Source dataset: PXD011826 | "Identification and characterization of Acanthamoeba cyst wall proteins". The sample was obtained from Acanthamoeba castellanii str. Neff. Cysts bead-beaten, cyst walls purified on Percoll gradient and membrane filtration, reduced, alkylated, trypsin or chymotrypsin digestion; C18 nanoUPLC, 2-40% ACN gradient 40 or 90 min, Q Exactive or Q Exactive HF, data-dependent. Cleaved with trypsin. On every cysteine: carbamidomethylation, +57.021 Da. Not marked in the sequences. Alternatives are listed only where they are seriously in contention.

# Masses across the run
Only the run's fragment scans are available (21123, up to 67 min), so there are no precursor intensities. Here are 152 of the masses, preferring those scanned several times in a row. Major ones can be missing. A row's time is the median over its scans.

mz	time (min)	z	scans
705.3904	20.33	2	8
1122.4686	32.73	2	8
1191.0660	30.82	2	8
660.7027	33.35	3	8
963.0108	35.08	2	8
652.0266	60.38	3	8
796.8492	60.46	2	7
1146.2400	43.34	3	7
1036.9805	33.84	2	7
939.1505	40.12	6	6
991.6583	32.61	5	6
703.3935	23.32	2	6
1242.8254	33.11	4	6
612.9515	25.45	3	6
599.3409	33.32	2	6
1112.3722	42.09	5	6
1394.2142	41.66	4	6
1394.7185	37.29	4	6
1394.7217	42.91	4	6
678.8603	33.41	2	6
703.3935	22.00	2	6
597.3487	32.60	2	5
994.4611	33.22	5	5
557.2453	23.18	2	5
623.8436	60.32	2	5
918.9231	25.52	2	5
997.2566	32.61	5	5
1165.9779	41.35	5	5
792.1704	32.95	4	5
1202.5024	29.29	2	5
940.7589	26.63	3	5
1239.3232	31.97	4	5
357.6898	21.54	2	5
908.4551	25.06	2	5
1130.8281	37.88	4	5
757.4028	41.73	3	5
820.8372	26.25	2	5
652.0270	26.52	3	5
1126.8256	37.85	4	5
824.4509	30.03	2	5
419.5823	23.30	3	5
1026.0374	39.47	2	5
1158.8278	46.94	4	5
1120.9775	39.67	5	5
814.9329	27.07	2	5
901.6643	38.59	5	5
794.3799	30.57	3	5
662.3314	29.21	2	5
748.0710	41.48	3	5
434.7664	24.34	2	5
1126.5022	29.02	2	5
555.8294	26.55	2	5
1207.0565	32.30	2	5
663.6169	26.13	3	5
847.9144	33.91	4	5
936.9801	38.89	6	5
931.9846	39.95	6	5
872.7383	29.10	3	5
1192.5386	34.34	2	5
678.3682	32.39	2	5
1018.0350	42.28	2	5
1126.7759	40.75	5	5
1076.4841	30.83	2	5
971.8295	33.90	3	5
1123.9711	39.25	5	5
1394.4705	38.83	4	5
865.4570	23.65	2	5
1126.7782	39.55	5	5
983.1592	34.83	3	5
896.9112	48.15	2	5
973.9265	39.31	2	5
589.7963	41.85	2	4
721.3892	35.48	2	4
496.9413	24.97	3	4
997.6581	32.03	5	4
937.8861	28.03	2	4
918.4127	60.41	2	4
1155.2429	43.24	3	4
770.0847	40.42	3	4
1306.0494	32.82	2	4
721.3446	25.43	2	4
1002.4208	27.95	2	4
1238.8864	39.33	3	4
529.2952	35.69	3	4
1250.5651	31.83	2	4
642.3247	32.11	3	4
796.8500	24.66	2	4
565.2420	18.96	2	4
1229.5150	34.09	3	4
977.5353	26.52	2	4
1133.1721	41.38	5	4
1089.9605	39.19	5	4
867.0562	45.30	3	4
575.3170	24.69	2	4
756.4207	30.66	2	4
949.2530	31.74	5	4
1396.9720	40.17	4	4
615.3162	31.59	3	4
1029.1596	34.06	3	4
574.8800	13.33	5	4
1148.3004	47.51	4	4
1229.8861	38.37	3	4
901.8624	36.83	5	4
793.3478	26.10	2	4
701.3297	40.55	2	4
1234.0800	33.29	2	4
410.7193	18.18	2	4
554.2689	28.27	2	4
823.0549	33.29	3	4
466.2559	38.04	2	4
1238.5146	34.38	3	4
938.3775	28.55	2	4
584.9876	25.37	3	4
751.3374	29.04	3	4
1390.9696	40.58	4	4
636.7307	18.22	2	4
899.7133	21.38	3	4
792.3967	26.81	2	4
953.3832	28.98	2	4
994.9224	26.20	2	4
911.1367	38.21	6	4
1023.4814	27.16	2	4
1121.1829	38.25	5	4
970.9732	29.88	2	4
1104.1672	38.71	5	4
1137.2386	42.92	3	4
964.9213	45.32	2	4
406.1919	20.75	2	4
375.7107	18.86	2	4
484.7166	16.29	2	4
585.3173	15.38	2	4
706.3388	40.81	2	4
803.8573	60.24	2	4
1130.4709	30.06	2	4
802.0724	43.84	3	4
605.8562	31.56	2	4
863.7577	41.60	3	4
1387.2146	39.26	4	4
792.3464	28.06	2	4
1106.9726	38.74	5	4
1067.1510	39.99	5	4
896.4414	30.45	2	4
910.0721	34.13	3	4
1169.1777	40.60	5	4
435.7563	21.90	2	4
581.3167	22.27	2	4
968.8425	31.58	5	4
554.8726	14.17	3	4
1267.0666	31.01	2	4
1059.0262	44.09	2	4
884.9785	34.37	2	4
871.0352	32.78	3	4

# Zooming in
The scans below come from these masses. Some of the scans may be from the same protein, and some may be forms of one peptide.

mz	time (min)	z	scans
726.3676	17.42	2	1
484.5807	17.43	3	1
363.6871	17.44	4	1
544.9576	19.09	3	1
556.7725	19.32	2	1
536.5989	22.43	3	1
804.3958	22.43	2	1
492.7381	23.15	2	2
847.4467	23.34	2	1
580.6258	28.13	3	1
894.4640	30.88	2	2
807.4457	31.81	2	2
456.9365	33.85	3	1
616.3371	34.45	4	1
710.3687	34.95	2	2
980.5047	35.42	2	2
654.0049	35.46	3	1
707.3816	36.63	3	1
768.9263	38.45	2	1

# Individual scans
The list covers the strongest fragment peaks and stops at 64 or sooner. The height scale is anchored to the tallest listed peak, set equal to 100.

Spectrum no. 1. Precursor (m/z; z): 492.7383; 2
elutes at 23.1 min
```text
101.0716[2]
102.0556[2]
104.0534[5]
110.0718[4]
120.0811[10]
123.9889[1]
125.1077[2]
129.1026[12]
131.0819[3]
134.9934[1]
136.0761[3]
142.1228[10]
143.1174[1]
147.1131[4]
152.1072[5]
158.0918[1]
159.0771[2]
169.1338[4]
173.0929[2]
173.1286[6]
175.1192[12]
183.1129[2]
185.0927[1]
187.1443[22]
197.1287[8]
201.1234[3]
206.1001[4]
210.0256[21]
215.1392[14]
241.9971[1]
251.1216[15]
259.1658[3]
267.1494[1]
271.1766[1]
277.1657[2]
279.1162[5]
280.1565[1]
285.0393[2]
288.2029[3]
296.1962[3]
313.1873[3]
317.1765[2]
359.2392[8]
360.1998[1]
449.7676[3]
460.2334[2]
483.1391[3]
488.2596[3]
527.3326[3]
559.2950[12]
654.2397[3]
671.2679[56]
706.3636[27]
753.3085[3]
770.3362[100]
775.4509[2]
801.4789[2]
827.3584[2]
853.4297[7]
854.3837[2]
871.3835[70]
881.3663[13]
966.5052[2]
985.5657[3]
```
Ranking:
1. MFFAQANR, 0.99
From: HMG (High mobility group) box domain containing protein (ACA1_275450, L8GTB3)
Identified fragments: 101.0716: imm. Q; 104.0534: imm. M; 120.0811: imm. F; 158.0918: y1-17; 175.1192: y1; 251.1216: a2; 279.1162: b2; 360.1998: y3; 488.2596: y4; 559.2950: y5; 706.3636: y6; 853.4297: y7

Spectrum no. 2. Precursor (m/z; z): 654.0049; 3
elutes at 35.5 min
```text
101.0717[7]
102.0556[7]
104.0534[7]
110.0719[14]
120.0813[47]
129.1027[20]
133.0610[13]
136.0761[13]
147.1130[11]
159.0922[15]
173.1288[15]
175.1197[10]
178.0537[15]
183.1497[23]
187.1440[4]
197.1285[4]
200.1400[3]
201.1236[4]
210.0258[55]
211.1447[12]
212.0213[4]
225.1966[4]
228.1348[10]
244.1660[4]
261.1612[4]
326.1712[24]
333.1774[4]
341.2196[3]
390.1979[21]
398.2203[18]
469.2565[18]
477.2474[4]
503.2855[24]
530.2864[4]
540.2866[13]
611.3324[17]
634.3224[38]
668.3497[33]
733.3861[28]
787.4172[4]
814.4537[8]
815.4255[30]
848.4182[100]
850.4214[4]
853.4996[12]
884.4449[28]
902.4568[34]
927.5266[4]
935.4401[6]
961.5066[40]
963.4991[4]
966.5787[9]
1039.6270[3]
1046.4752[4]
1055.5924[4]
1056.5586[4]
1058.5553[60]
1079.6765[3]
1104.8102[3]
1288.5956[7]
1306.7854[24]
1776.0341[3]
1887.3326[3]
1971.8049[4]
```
Ranking:
1. FIHAAAGFSPLDVMLGGQ(deam)K, 0.98
From: Cell wall anchor domain containing protein (ACA1_090200, L8GUW8)
Identified fragments: 104.0534: imm. M; 110.0719: imm. H; 120.0813: imm. F; 129.1027: y1-18; 147.1130: y1; 183.1497: internal-PL-28; 211.1447: internal-PL; 228.1348: internal-LGG; 261.1612: b2; 326.1712: internal-PLD; 333.1774: y3; 390.1979: y4; 398.2203: b3; 469.2565: b4; 503.2855: y5; 540.2866: b5; 611.3324: b6; 634.3224: y6; 668.3497: b7; 733.3861: y7; 815.4255: b8; 848.4182: y8; 850.4214: y17^2; 884.4449: b9-18; 902.4568: b9; 961.5066: y9; 1058.5553: y10

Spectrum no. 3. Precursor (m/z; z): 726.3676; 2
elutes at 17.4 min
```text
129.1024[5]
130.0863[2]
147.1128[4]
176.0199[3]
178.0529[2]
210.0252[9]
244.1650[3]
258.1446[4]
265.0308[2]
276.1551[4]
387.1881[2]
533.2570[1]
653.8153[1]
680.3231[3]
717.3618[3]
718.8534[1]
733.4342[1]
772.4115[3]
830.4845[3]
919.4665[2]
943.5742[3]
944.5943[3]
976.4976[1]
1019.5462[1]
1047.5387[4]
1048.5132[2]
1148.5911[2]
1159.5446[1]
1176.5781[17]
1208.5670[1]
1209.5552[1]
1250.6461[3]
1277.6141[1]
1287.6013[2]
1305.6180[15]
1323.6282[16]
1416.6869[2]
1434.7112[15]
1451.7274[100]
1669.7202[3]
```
Ranking:
1. KPNRFEFGAEEK, 0.99
From: HMG (High mobility group) box domain containing protein (ACA1_275450, L8GTB3)
Identified fragments: 129.1024: y1-18; 130.0863: y1-17; 147.1128: y1; 258.1446: y2-18; 276.1551: y2; 387.1881: y3-18; 533.2570: y5; 680.3231: y6; 717.3618: parent-18^2; 772.4115: b6; 919.4665: b7; 976.4976: b8; 1019.5462: a9; 1047.5387: b9; 1148.5911: a10; 1159.5446: b10-17; 1176.5781: b10; 1208.5670: y10-18; 1209.5552: y10-17; 1287.6013: b11-18; 1305.6180: b11; 1323.6282: y11; 1451.7274: parent

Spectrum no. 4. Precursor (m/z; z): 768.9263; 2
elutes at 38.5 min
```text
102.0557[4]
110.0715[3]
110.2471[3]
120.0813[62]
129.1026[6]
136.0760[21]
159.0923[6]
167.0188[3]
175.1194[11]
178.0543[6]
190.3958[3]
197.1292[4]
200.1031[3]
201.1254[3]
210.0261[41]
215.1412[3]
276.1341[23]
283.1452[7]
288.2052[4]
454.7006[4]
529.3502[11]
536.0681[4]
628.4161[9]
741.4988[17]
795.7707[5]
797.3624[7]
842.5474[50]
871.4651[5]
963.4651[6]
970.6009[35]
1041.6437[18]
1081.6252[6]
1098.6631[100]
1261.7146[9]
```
Ranking:
1. GAFYGAQTLVQLLR, 0.90
From: beta-N-acetylhexosaminidase (ACA1_218390, L8GQD2)
Identified fragments: 120.0813: imm. F; 136.0760: imm. Y; 175.1194: y1; 197.1292: internal-TL-18; 200.1031: internal-AQ; 215.1412: internal-TL; 276.1341: b3; 288.2052: y2; 529.3502: y4; 628.4161: y5; 741.4988: y6; 842.5474: y7; 970.6009: y8; 1041.6437: y9; 1098.6631: y10; 1261.7146: y11

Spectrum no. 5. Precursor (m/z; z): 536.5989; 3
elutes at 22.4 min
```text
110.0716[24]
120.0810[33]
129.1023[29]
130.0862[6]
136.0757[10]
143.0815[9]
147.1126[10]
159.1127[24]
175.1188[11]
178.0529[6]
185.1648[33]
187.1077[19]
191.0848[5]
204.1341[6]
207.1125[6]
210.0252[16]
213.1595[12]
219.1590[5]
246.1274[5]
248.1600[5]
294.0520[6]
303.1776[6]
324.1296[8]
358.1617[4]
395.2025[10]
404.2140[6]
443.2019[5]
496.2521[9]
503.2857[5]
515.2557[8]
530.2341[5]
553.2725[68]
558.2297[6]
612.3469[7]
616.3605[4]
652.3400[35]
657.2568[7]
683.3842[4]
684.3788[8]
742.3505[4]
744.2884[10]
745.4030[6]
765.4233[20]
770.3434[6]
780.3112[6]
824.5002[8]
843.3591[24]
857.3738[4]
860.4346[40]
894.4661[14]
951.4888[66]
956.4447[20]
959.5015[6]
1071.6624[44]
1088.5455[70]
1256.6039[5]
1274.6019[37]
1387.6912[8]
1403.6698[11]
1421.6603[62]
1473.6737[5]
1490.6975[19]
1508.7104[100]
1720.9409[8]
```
Ranking:
1. VSFGEHGEIVGTGYR, 0.99
From: Cell wall anchor domain containing protein (ACA1_090200, L8GUW8)
Identified fragments: 110.0716: imm. H; 120.0810: imm. F; 136.0757: imm. Y; 159.1127: a2; 175.1188: y1; 185.1648: internal-IV-28; 187.1077: b2; 213.1595: internal-IV; 324.1296: internal-GEH; 395.2025: y3; 496.2521: y4; 553.2725: y5; 652.3400: y6; 765.4233: y7; 843.3591: b8; 894.4661: y8; 951.4888: y9; 956.4447: b9; 1088.5455: y10; 1256.6039: y12-18; 1274.6019: y12; 1403.6698: y13-18; 1490.6975: y14-18; 1508.7104: y14

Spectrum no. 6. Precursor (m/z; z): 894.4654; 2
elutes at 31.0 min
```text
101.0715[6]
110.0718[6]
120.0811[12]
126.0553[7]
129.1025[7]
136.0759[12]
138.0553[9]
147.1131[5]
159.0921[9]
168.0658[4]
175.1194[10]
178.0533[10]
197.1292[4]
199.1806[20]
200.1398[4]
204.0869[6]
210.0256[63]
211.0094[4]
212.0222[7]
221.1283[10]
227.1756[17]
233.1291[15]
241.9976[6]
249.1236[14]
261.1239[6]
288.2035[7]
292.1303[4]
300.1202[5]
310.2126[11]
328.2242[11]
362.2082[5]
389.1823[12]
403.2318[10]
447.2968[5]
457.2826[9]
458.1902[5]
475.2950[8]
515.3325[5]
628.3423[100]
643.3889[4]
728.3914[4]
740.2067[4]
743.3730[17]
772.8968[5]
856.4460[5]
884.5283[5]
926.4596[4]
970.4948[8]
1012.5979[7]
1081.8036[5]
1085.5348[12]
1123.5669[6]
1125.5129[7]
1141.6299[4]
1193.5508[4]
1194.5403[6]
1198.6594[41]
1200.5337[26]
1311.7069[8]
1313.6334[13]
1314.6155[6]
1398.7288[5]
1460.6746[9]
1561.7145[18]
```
Ranking:
1. IITFIDDNLDPGAGQAK, 0.99
From: Cell wall anchor domain containing protein (ACA1_090200, L8GUW8)
Identified fragments: 101.0715: imm. Q; 120.0811: imm. F; 129.1025: y1-18; 147.1131: y1; 199.1806: a2; 200.1398: y2-18; 221.1283: internal-TF-28; 227.1756: b2; 249.1236: internal-TF; 310.2126: b3-18; 328.2242: b3; 362.2082: internal-ITF; 403.2318: y4; 447.2968: a4; 457.2826: b4-18; 458.1902: internal-IDDN; 475.2950: b4; 628.3423: y7; 743.3730: y8; 856.4460: y9; 970.4948: y10; 1085.5348: y11; 1200.5337: y12; 1313.6334: y13

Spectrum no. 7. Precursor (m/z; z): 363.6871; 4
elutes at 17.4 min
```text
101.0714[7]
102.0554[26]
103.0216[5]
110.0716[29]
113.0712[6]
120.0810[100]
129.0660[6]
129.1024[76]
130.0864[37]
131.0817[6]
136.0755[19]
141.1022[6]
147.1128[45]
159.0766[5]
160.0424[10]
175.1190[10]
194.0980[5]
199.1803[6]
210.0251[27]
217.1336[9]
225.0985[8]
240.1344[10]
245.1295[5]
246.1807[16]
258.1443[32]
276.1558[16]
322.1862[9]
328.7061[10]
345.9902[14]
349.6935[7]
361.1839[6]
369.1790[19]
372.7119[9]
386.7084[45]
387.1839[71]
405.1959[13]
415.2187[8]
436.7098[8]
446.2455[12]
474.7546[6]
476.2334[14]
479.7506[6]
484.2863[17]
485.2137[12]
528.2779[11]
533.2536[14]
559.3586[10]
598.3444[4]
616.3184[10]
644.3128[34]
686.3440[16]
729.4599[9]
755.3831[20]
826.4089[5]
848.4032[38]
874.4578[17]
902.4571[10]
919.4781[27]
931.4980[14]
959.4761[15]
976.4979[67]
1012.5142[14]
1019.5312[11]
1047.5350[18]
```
Same neutral mass as scan 3, in a different charge state and at about the same time. The peaks in common include that scan's b7, b8, b9, y1, y2 and y5.
Ranking:
1. KPNRFEFGAEEK, 0.99
From: HMG (High mobility group) box domain containing protein (ACA1_275450, L8GTB3)
Identified fragments: 101.0714: internal-GA-28; 102.0554: imm. E; 120.0810: imm. F; 129.0660: internal-GA; 129.1024: y1-18; 130.0864: y1-17; 147.1128: y1; 194.0980: y3-18^2; 258.1443: b6^3; 276.1558: y2; 322.1862: b5^2; 386.7084: b6^2; 387.1839: y3-18; 405.1959: y3; 476.2334: y4; 479.7506: b8-18^2; 533.2536: y5; 644.3128: b11-18^2; 755.3831: b6-17; 902.4571: b7-17; 919.4781: b7; 959.4761: b8-17; 976.4979: b8; 1047.5350: b9

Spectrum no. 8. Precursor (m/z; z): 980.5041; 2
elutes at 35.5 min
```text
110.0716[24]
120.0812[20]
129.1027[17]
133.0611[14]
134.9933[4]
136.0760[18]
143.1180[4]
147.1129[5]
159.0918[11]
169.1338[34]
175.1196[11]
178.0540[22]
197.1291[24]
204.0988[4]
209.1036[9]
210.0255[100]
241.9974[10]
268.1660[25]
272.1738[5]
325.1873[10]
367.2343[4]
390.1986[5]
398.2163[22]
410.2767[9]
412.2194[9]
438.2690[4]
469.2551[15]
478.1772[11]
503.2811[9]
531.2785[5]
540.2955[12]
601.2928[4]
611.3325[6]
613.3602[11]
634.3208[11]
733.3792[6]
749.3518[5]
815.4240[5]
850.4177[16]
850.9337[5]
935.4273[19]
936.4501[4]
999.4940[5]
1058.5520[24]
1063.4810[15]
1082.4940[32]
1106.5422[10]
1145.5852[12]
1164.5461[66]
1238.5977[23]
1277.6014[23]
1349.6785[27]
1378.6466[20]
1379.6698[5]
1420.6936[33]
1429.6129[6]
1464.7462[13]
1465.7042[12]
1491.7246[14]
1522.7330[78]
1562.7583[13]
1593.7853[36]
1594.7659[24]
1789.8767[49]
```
Same neutral mass as scan 2, in a different charge state and at about the same time. Shared peaks include scan 2's b8, y1, y4, y5, y6, y7, y10 and y17^2.
Ranking:
1. FIHAAAGFSPLDVMLGGQ(deam)K, 0.95
From: Cell wall anchor domain containing protein (ACA1_090200, L8GUW8)
Identified fragments: 110.0716: imm. H; 120.0812: imm. F; 129.1027: y1-18; 147.1129: y1; 390.1986: y4; 398.2163: b3; 469.2551: b4; 503.2811: y5; 540.2955: b5; 611.3325: b6; 634.3208: y6; 733.3792: y7; 815.4240: b8; 850.4177: y17^2; 999.4940: b10; 1058.5520: y10; 1145.5852: y11; 1349.6785: y13; 1420.6936: y14; 1491.7246: y15; 1562.7583: y16

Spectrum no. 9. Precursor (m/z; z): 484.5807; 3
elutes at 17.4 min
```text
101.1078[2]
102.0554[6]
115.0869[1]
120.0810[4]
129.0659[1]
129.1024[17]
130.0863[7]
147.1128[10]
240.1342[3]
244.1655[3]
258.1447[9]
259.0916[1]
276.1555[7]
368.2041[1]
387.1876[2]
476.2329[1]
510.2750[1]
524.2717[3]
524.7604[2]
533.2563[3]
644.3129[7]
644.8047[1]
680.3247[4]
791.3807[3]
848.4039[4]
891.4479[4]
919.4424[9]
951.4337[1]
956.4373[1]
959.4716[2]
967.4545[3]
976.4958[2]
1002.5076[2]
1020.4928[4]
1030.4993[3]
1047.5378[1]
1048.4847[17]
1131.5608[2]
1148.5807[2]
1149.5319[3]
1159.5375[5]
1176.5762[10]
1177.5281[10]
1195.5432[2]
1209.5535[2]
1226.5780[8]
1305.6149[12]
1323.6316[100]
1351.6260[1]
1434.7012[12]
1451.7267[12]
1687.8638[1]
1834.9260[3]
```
Same neutral mass as scan 3, at another charge and at about the same time. Shared peaks include scan 3's b9, b10, b11, y1, y2, y5, y6 and y11.
Ranking:
1. KPNRFEFGAEEK, 0.99
From: HMG (High mobility group) box domain containing protein (ACA1_275450, L8GTB3)
Identified fragments: 101.1078: a1; 102.0554: imm. E; 120.0810: imm. F; 129.0659: internal-GA; 129.1024: y1-18; 130.0863: y1-17; 147.1128: y1; 258.1447: y2-18; 259.0916: internal-EE; 276.1555: y2; 368.2041: internal-PNR; 387.1876: y3-18; 476.2329: y4; 524.2717: b9^2; 533.2563: y5; 644.3129: b11-18^2; 644.8047: b11-17^2; 680.3247: y6; 791.3807: internal-PNRFEF; 956.4373: y8; 959.4716: b8-17; 976.4958: b8; 1047.5378: b9; 1148.5807: a10; 1176.5762: b10; 1209.5535: y10-17; 1226.5780: y10; 1305.6149: b11; 1323.6316: y11; 1451.7267: parent

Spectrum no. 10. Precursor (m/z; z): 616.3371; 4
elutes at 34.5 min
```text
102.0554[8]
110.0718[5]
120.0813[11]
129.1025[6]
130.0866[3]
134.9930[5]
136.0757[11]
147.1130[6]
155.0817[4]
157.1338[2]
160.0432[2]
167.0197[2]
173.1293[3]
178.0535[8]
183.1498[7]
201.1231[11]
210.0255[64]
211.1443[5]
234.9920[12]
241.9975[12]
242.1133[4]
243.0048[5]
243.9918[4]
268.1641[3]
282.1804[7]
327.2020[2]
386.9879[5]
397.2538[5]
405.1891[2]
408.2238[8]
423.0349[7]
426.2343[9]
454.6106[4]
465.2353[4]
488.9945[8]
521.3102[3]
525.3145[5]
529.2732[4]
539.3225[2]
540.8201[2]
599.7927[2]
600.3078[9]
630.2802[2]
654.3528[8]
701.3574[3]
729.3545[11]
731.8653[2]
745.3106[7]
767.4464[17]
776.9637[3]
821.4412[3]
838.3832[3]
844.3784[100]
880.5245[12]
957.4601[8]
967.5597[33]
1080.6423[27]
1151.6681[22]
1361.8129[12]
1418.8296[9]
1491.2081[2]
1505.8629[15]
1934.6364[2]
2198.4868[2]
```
Ranking:
1. VSRGEAEDLSGPLAISIIEQHLK, 0.99
From: molybdopterin molybdotransferase (ACA1_301690, L8HJW0)
Identified fragments: 102.0554: imm. E; 110.0718: imm. H; 129.1025: y1-18; 130.0866: y1-17; 147.1130: y1; 155.0817: internal-GP; 173.1293: internal-LS-28; 183.1498: internal-PL-28; 201.1231: internal-LS; 211.1443: internal-PL; 242.1133: internal-SGP; 268.1641: internal-GPL; 282.1804: internal-PLA; 397.2538: y3; 454.6106: y12^3; 525.3145: y4; 529.2732: b5; 540.8201: y9^2; 599.7927: b12^2; 600.3078: b6; 654.3528: y5; 701.3574: a7; 729.3545: b7; 767.4464: y6; 821.4412: parent^3; 844.3784: b8; 880.5245: y7; 957.4601: b9; 967.5597: y8; 1080.6423: y9; 1151.6681: y10; 1361.8129: y12; 1418.8296: y13; 1505.8629: y14

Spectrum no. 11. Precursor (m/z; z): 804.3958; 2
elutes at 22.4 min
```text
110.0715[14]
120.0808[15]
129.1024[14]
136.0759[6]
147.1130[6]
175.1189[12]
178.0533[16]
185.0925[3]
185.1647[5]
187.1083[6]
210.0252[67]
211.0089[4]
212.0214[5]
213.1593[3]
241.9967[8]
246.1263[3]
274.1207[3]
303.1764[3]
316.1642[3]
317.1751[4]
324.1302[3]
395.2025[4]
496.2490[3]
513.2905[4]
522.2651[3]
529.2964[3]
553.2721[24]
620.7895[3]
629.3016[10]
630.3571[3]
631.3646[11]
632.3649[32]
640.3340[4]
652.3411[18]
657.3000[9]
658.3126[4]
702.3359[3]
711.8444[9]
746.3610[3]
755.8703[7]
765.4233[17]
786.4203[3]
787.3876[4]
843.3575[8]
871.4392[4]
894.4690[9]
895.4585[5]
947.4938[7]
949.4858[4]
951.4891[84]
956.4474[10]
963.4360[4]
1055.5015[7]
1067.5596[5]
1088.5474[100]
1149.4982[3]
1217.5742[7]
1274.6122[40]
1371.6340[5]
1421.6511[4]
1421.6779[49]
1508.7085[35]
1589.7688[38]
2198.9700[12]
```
Same neutral mass as scan 5, at another charge and at about the same time. Shared peaks include that scan's y5, y6, y7, y8, y9, y10, y12 and y14.
Ranking:
1. VSFGEHGEIVGTGYR, 0.99
From: Cell wall anchor domain containing protein (ACA1_090200, L8GUW8)
Identified fragments: 110.0715: imm. H; 120.0808: imm. F; 136.0759: imm. Y; 175.1189: y1; 185.1647: internal-IV-28; 187.1083: b2; 213.1593: internal-IV; 316.1642: b3-18; 324.1302: internal-GEH; 395.2025: y3; 496.2490: y4; 553.2721: y5; 629.3016: y12-17^2; 652.3411: y6; 657.3000: b6; 702.3359: y13-18^2; 765.4233: y7; 843.3575: b8; 894.4690: y8; 951.4891: y9; 956.4474: b9; 1088.5474: y10; 1274.6122: y12; 1421.6779: y13; 1508.7085: y14

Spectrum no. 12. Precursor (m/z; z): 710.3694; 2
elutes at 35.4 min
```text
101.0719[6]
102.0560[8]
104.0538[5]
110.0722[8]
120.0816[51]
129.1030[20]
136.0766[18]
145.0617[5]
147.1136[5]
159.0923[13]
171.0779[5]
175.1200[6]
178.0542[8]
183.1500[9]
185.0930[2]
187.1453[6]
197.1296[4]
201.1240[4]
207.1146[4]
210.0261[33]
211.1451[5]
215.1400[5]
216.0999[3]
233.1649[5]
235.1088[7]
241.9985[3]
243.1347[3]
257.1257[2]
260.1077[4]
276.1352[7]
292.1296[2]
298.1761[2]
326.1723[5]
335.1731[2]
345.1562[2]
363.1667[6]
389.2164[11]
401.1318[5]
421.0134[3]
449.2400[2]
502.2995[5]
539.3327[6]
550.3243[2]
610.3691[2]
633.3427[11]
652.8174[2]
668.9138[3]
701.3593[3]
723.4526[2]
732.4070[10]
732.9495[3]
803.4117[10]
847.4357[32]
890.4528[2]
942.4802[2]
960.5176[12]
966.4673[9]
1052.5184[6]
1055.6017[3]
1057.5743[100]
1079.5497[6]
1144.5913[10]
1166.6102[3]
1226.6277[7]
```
Ranking:
1. AGFSPLDVMLGGQK, 0.99
From: Cell wall anchor domain containing protein (ACA1_090200, L8GUW8)
Identified fragments: 101.0719: a2; 104.0538: imm. M; 120.0816: imm. F; 129.1030: y1-18; 147.1136: y1; 183.1500: internal-PL-28; 185.0930: internal-SP; 207.1146: internal-FS-28; 211.1451: internal-PL; 235.1088: internal-FS; 276.1352: b3; 292.1296: internal-GFS; 298.1761: internal-SPL; 326.1723: internal-PLD; 335.1731: a4; 345.1562: b4-18; 363.1667: b4; 389.2164: y4; 502.2995: y5; 633.3427: y6; 701.3593: parent-18^2; 732.4070: y7; 847.4357: y8; 960.5176: y9; 1057.5743: y10; 1144.5913: y11

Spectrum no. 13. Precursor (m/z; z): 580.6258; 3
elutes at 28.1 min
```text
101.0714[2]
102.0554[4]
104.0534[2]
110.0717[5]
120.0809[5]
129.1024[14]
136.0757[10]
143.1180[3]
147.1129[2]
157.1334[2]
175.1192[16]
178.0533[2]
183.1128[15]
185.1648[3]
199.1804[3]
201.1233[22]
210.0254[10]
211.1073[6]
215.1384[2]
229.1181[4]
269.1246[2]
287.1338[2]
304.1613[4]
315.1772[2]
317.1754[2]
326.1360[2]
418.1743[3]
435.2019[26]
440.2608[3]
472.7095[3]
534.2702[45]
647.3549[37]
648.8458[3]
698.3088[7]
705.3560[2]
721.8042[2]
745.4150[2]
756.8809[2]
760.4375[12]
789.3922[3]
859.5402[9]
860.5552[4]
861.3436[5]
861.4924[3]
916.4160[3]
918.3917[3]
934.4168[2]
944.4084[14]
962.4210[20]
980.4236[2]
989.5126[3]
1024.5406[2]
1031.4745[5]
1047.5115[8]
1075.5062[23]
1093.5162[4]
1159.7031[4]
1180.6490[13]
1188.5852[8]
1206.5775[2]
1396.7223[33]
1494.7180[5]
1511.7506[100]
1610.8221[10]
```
Ranking:
1. EVDTDRYTLLVMER, 0.99
From: Cell wall anchor domain containing protein (ACA1_090200, L8GUW8)
Identified fragments: 102.0554: a1; 104.0534: imm. M; 136.0757: imm. Y; 175.1192: y1; 201.1233: a2; 211.1073: b2-18; 215.1384: internal-TL; 229.1181: b2; 287.1338: y2-17; 304.1613: y2; 315.1772: y5-18^2; 326.1360: b3-18; 418.1743: y3-17; 435.2019: y3; 534.2702: y4; 647.3549: y5; 698.3088: b6-18; 760.4375: y6; 861.4924: y7; 962.4210: b8-18; 980.4236: b8; 1024.5406: y8; 1075.5062: b9-18; 1093.5162: b9; 1180.6490: y9; 1188.5852: b10-18; 1396.7223: y11; 1494.7180: y12-17; 1511.7506: y12; 1610.8221: y13

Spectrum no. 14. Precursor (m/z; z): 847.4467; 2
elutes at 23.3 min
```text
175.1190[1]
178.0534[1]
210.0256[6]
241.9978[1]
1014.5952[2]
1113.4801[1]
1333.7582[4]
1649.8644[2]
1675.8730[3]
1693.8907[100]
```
Ranking:
1. GSSEYRPTLVSQITR, 0.60
From: Cell wall anchor domain containing protein (ACA1_090200, L8GUW8), if the peptide is right
Identified fragments: 175.1190: y1; 1014.5952: y9; 1333.7582: y11; 1693.8907: parent

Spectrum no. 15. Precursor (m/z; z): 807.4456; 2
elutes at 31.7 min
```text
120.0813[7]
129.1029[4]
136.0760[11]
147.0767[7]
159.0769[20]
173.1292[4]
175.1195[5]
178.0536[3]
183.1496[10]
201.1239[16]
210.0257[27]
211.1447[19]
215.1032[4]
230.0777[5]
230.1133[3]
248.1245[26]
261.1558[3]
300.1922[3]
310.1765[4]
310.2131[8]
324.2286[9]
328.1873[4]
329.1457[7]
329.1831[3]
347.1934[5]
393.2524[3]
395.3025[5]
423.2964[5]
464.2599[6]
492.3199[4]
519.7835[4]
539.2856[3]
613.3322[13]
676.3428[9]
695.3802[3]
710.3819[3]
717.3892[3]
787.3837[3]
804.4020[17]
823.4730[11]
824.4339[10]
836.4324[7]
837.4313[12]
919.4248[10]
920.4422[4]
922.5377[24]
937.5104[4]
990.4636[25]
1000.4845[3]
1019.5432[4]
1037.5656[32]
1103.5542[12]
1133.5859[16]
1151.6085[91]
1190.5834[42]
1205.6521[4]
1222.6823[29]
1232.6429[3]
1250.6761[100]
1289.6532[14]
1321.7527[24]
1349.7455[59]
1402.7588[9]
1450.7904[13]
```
Ranking:
1. LPLVSIADQPDFAAR selected as M+1, 0.90
From: beta-N-acetylhexosaminidase (ACA1_218390, L8GQD2)
Identified fragments: 120.0813: imm. F; 175.1195: y1; 183.1496: a2; 211.1447: b2; 300.1922: internal-LVS; 310.2131: internal-PLV; 324.2286: b3; 395.3025: a4; 423.2964: b4; 464.2599: y4; 492.3199: b5-18; 676.3428: y6; 804.4020: y7; 919.4248: y8; 990.4636: y9; 1103.5542: y10; 1190.5834: y11; 1289.6532: y12

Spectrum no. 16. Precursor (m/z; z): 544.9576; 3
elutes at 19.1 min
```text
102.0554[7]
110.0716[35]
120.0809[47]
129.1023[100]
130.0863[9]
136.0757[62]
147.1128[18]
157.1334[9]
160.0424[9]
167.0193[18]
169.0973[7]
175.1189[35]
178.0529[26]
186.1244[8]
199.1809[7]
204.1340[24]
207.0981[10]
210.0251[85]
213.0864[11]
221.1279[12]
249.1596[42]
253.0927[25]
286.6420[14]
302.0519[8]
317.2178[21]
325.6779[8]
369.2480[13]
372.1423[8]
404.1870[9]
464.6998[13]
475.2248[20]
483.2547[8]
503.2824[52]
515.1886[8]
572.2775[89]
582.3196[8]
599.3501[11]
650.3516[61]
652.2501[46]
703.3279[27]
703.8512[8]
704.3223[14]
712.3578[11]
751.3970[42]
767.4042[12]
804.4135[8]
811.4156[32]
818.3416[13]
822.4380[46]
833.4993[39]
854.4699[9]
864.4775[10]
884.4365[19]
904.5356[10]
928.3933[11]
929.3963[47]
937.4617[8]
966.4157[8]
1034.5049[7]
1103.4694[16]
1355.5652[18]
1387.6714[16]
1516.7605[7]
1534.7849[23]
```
Ranking:
1. VKKENPDATFGELGK, 0.99
From: HMG (High mobility group) box domain containing protein (ACA1_275450, L8GTB3)
Identified fragments: 102.0554: imm. E; 120.0809: imm. F; 129.1023: y1-18; 130.0863: y1-17; 147.1128: y1; 186.1244: y2-18; 204.1340: y2; 317.2178: y3; 325.6779: y6^2; 483.2547: b9-18^2; 503.2824: y5; 582.3196: b5-17; 599.3501: b5; 650.3516: y6; 751.3970: y7; 767.4042: y14^2; 822.4380: y8; 937.4617: y9; 1034.5049: y10; 1387.6714: y13-18; 1516.7605: y14-17
Probable second peptide in the scan: YIHDHFDMPANDR (3+), giving 175.1189: y1; 404.1870: y3; 475.2248: y4; 572.2775: y5; 818.3416: y7; 928.3933: b7

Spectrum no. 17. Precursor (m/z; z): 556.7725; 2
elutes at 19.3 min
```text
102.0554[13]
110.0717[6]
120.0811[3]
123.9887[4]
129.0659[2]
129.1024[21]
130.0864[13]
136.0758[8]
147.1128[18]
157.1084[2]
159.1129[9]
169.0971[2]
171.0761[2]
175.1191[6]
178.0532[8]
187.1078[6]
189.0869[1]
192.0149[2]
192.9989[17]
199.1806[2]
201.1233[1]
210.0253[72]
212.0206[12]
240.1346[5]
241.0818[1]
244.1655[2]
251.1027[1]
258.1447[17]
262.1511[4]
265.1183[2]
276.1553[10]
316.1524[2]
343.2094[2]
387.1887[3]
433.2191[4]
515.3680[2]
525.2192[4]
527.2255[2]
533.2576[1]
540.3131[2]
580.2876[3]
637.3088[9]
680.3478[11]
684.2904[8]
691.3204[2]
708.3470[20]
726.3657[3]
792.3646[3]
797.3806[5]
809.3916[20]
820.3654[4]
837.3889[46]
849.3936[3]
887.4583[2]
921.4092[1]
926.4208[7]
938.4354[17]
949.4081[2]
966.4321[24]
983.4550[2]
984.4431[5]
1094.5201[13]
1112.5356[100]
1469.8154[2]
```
Against scan 7, the neutral mass is about 339.19 Da lighter. The peaks in common include that scan's y1, y2 and y5. Shifted by that mass: that scan's b7 to 580.2876 (b4 here), b8 to 637.3088 (b5 here), b9 to 708.3470 (b6 here).
Ranking:
1. RFEFGAEEK, 0.99
From: HMG (High mobility group) box domain containing protein (ACA1_275450, L8GTB3)
Identified fragments: 102.0554: imm. E; 120.0811: imm. F; 129.1024: y1-18; 130.0864: y1-17; 147.1128: y1; 258.1447: y2-18; 276.1553: y2; 387.1887: y3-18; 433.2191: b3; 533.2576: y5; 580.2876: b4; 637.3088: b5; 680.3478: a6; 691.3204: b6-17; 708.3470: b6; 809.3916: a7; 820.3654: b7-17; 837.3889: b7; 938.4354: a8; 949.4081: b8-17; 966.4321: b8; 1112.5356: parent

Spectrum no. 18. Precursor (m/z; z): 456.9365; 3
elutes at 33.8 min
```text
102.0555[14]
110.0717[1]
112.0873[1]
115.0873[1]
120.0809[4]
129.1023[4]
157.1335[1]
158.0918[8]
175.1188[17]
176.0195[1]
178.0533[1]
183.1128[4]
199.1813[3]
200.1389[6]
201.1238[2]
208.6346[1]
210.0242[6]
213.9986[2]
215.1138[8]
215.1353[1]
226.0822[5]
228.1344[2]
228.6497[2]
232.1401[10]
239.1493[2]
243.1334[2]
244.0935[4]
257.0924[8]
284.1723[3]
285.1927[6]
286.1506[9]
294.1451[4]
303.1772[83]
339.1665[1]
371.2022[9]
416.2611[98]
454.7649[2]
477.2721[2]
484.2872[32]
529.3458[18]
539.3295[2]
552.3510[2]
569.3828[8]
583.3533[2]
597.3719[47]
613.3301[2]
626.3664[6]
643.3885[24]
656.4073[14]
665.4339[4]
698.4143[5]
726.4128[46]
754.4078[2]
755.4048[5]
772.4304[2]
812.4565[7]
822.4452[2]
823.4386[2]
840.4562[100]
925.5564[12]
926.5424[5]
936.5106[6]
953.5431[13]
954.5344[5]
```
Ranking:
1. VRDLLENLLAGR, 0.99
From: CBS domain containing protein (ACA1_258570, L8GEW8)
Identified fragments: 102.0555: imm. E; 112.0873: imm. R-17; 120.0809: b2-17^2; 158.0918: y1-17; 175.1188: y1; 200.1389: internal-NL-28; 208.6346: y4^2; 215.1138: y2-17; 226.0822: internal-EN-18; 228.1344: internal-NL; 232.1401: y2; 239.1493: b2-17; 243.1334: internal-LE; 244.0935: internal-EN; 286.1506: y3-17; 303.1772: y3; 371.2022: b3; 416.2611: y4; 477.2721: b8^2; 484.2872: b4; 529.3458: y5; 597.3719: b5; 626.3664: y6-17; 643.3885: y6; 698.4143: a6; 726.4128: b6; 755.4048: y7-17; 772.4304: y7; 812.4565: a7; 822.4452: b7-18; 840.4562: b7; 936.5106: b8-17; 953.5431: b8

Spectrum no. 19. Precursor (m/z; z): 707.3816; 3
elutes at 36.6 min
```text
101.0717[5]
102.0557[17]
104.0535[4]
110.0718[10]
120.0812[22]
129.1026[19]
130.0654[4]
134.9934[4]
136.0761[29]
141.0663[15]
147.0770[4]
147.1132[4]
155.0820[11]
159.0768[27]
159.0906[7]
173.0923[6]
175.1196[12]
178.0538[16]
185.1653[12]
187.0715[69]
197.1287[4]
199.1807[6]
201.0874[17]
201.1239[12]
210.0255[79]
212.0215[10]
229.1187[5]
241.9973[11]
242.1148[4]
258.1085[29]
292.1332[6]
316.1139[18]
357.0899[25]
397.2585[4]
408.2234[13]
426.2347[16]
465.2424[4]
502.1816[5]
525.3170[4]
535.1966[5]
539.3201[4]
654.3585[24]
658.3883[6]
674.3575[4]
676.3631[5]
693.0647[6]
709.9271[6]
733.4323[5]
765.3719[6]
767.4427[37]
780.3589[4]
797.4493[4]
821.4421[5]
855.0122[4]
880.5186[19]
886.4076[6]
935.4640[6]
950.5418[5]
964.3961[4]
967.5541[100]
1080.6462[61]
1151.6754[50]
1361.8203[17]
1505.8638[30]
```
Against scan 10, this peptide measures about 342.20 Da lighter. The peaks in common include that scan's y5, y6, y7, y8, y9, y10, y12 and y14. Shifted by that mass: that scan's b5 to 187.0715 (b2 here), b6 to 258.1085 (b3 here), b8 to 502.1816 (b5 here).
Ranking:
1. GEAEDLSGPLAISIIEQHLK, 0.99
From: molybdopterin molybdotransferase (ACA1_301690, L8HJW0)
Identified fragments: 101.0717: imm. Q; 102.0557: imm. E; 110.0718: imm. H; 129.1026: y1-18; 147.1132: y1; 155.0820: internal-GP; 159.0768: a2; 173.0923: internal-EA-28; 187.0715: b2; 201.0874: internal-EA; 201.1239: internal-LS; 229.1187: internal-DL; 242.1148: internal-SGP; 258.1085: b3; 316.1139: internal-AED; 397.2585: y3; 502.1816: b5; 525.3170: y4; 654.3585: y5; 709.9271: y13^2; 767.4427: y6; 880.5186: y7; 950.5418: y8-17; 967.5541: y8; 1080.6462: y9; 1151.6754: y10; 1361.8203: y12; 1505.8638: y14

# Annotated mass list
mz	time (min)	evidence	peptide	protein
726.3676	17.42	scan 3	KPNRFEFGAEEK	HMG (High mobility group) box domain containing protein (L8GTB3)
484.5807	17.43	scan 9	KPNRFEFGAEEK	HMG (High mobility group) box domain containing protein (L8GTB3)
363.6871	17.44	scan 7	KPNRFEFGAEEK	HMG (High mobility group) box domain containing protein (L8GTB3)
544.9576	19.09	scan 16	VKKENPDATFGELGK	HMG (High mobility group) box domain containing protein (L8GTB3)
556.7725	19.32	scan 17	RFEFGAEEK	HMG (High mobility group) box domain containing protein (L8GTB3)
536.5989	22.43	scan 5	VSFGEHGEIVGTGYR	Cell wall anchor domain containing protein (L8GUW8)
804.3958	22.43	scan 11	VSFGEHGEIVGTGYR	Cell wall anchor domain containing protein (L8GUW8)
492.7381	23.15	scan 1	MFFAQANR	HMG (High mobility group) box domain containing protein (L8GTB3)
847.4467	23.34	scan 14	GSSEYRPTLVSQITR (uncertain)	Cell wall anchor domain containing protein (L8GUW8), if the peptide is right
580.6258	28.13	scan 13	EVDTDRYTLLVMER	Cell wall anchor domain containing protein (L8GUW8)
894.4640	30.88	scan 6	IITFIDDNLDPGAGQAK	Cell wall anchor domain containing protein (L8GUW8)
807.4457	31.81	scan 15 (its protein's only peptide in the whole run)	LPLVSIADQPDFAAR selected as M+1	beta-N-acetylhexosaminidase (L8GQD2) (rests on one peptide)
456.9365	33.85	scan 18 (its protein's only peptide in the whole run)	VRDLLENLLAGR	CBS domain containing protein (L8GEW8) (rests on one peptide)
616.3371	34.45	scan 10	VSRGEAEDLSGPLAISIIEQHLK	molybdopterin molybdotransferase (L8HJW0)
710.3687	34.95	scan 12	AGFSPLDVMLGGQK	Cell wall anchor domain containing protein (L8GUW8)
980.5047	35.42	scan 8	FIHAAAGFSPLDVMLGGQ(deam)K	Cell wall anchor domain containing protein (L8GUW8)
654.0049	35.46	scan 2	FIHAAAGFSPLDVMLGGQ(deam)K	Cell wall anchor domain containing protein (L8GUW8)
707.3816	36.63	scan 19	GEAEDLSGPLAISIIEQHLK	molybdopterin molybdotransferase (L8HJW0)
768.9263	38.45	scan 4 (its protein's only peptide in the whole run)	GAFYGAQTLVQLLR	beta-N-acetylhexosaminidase (L8GQD2) (rests on one peptide)

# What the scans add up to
- Scans 1, 3, 7, 9, 16 and 17: 4 peptides of HMG (High mobility group) box domain containing protein (ACA1_275450, L8GTB3). These scans cover residues 51-62, 118-125 and 128-142 of its 193 residues.
- Scans 2, 5, 6, 8, 11, 12 and 13: 5 peptides of Cell wall anchor domain containing protein (ACA1_090200, L8GUW8). These scans cover residues 123-139, 142-160 and 165-193 of its 254 residues. Scan 14 may belong here too.
- Scans 4 and 15: 2 peptides of beta-N-acetylhexosaminidase (ACA1_218390, L8GQD2). These scans cover residues 106-119 and 139-153 of its 650 residues.
- Scans 10 and 19: 2 peptides of molybdopterin molybdotransferase (ACA1_301690, L8HJW0). These scans cover residues 21-43 of its 181 residues.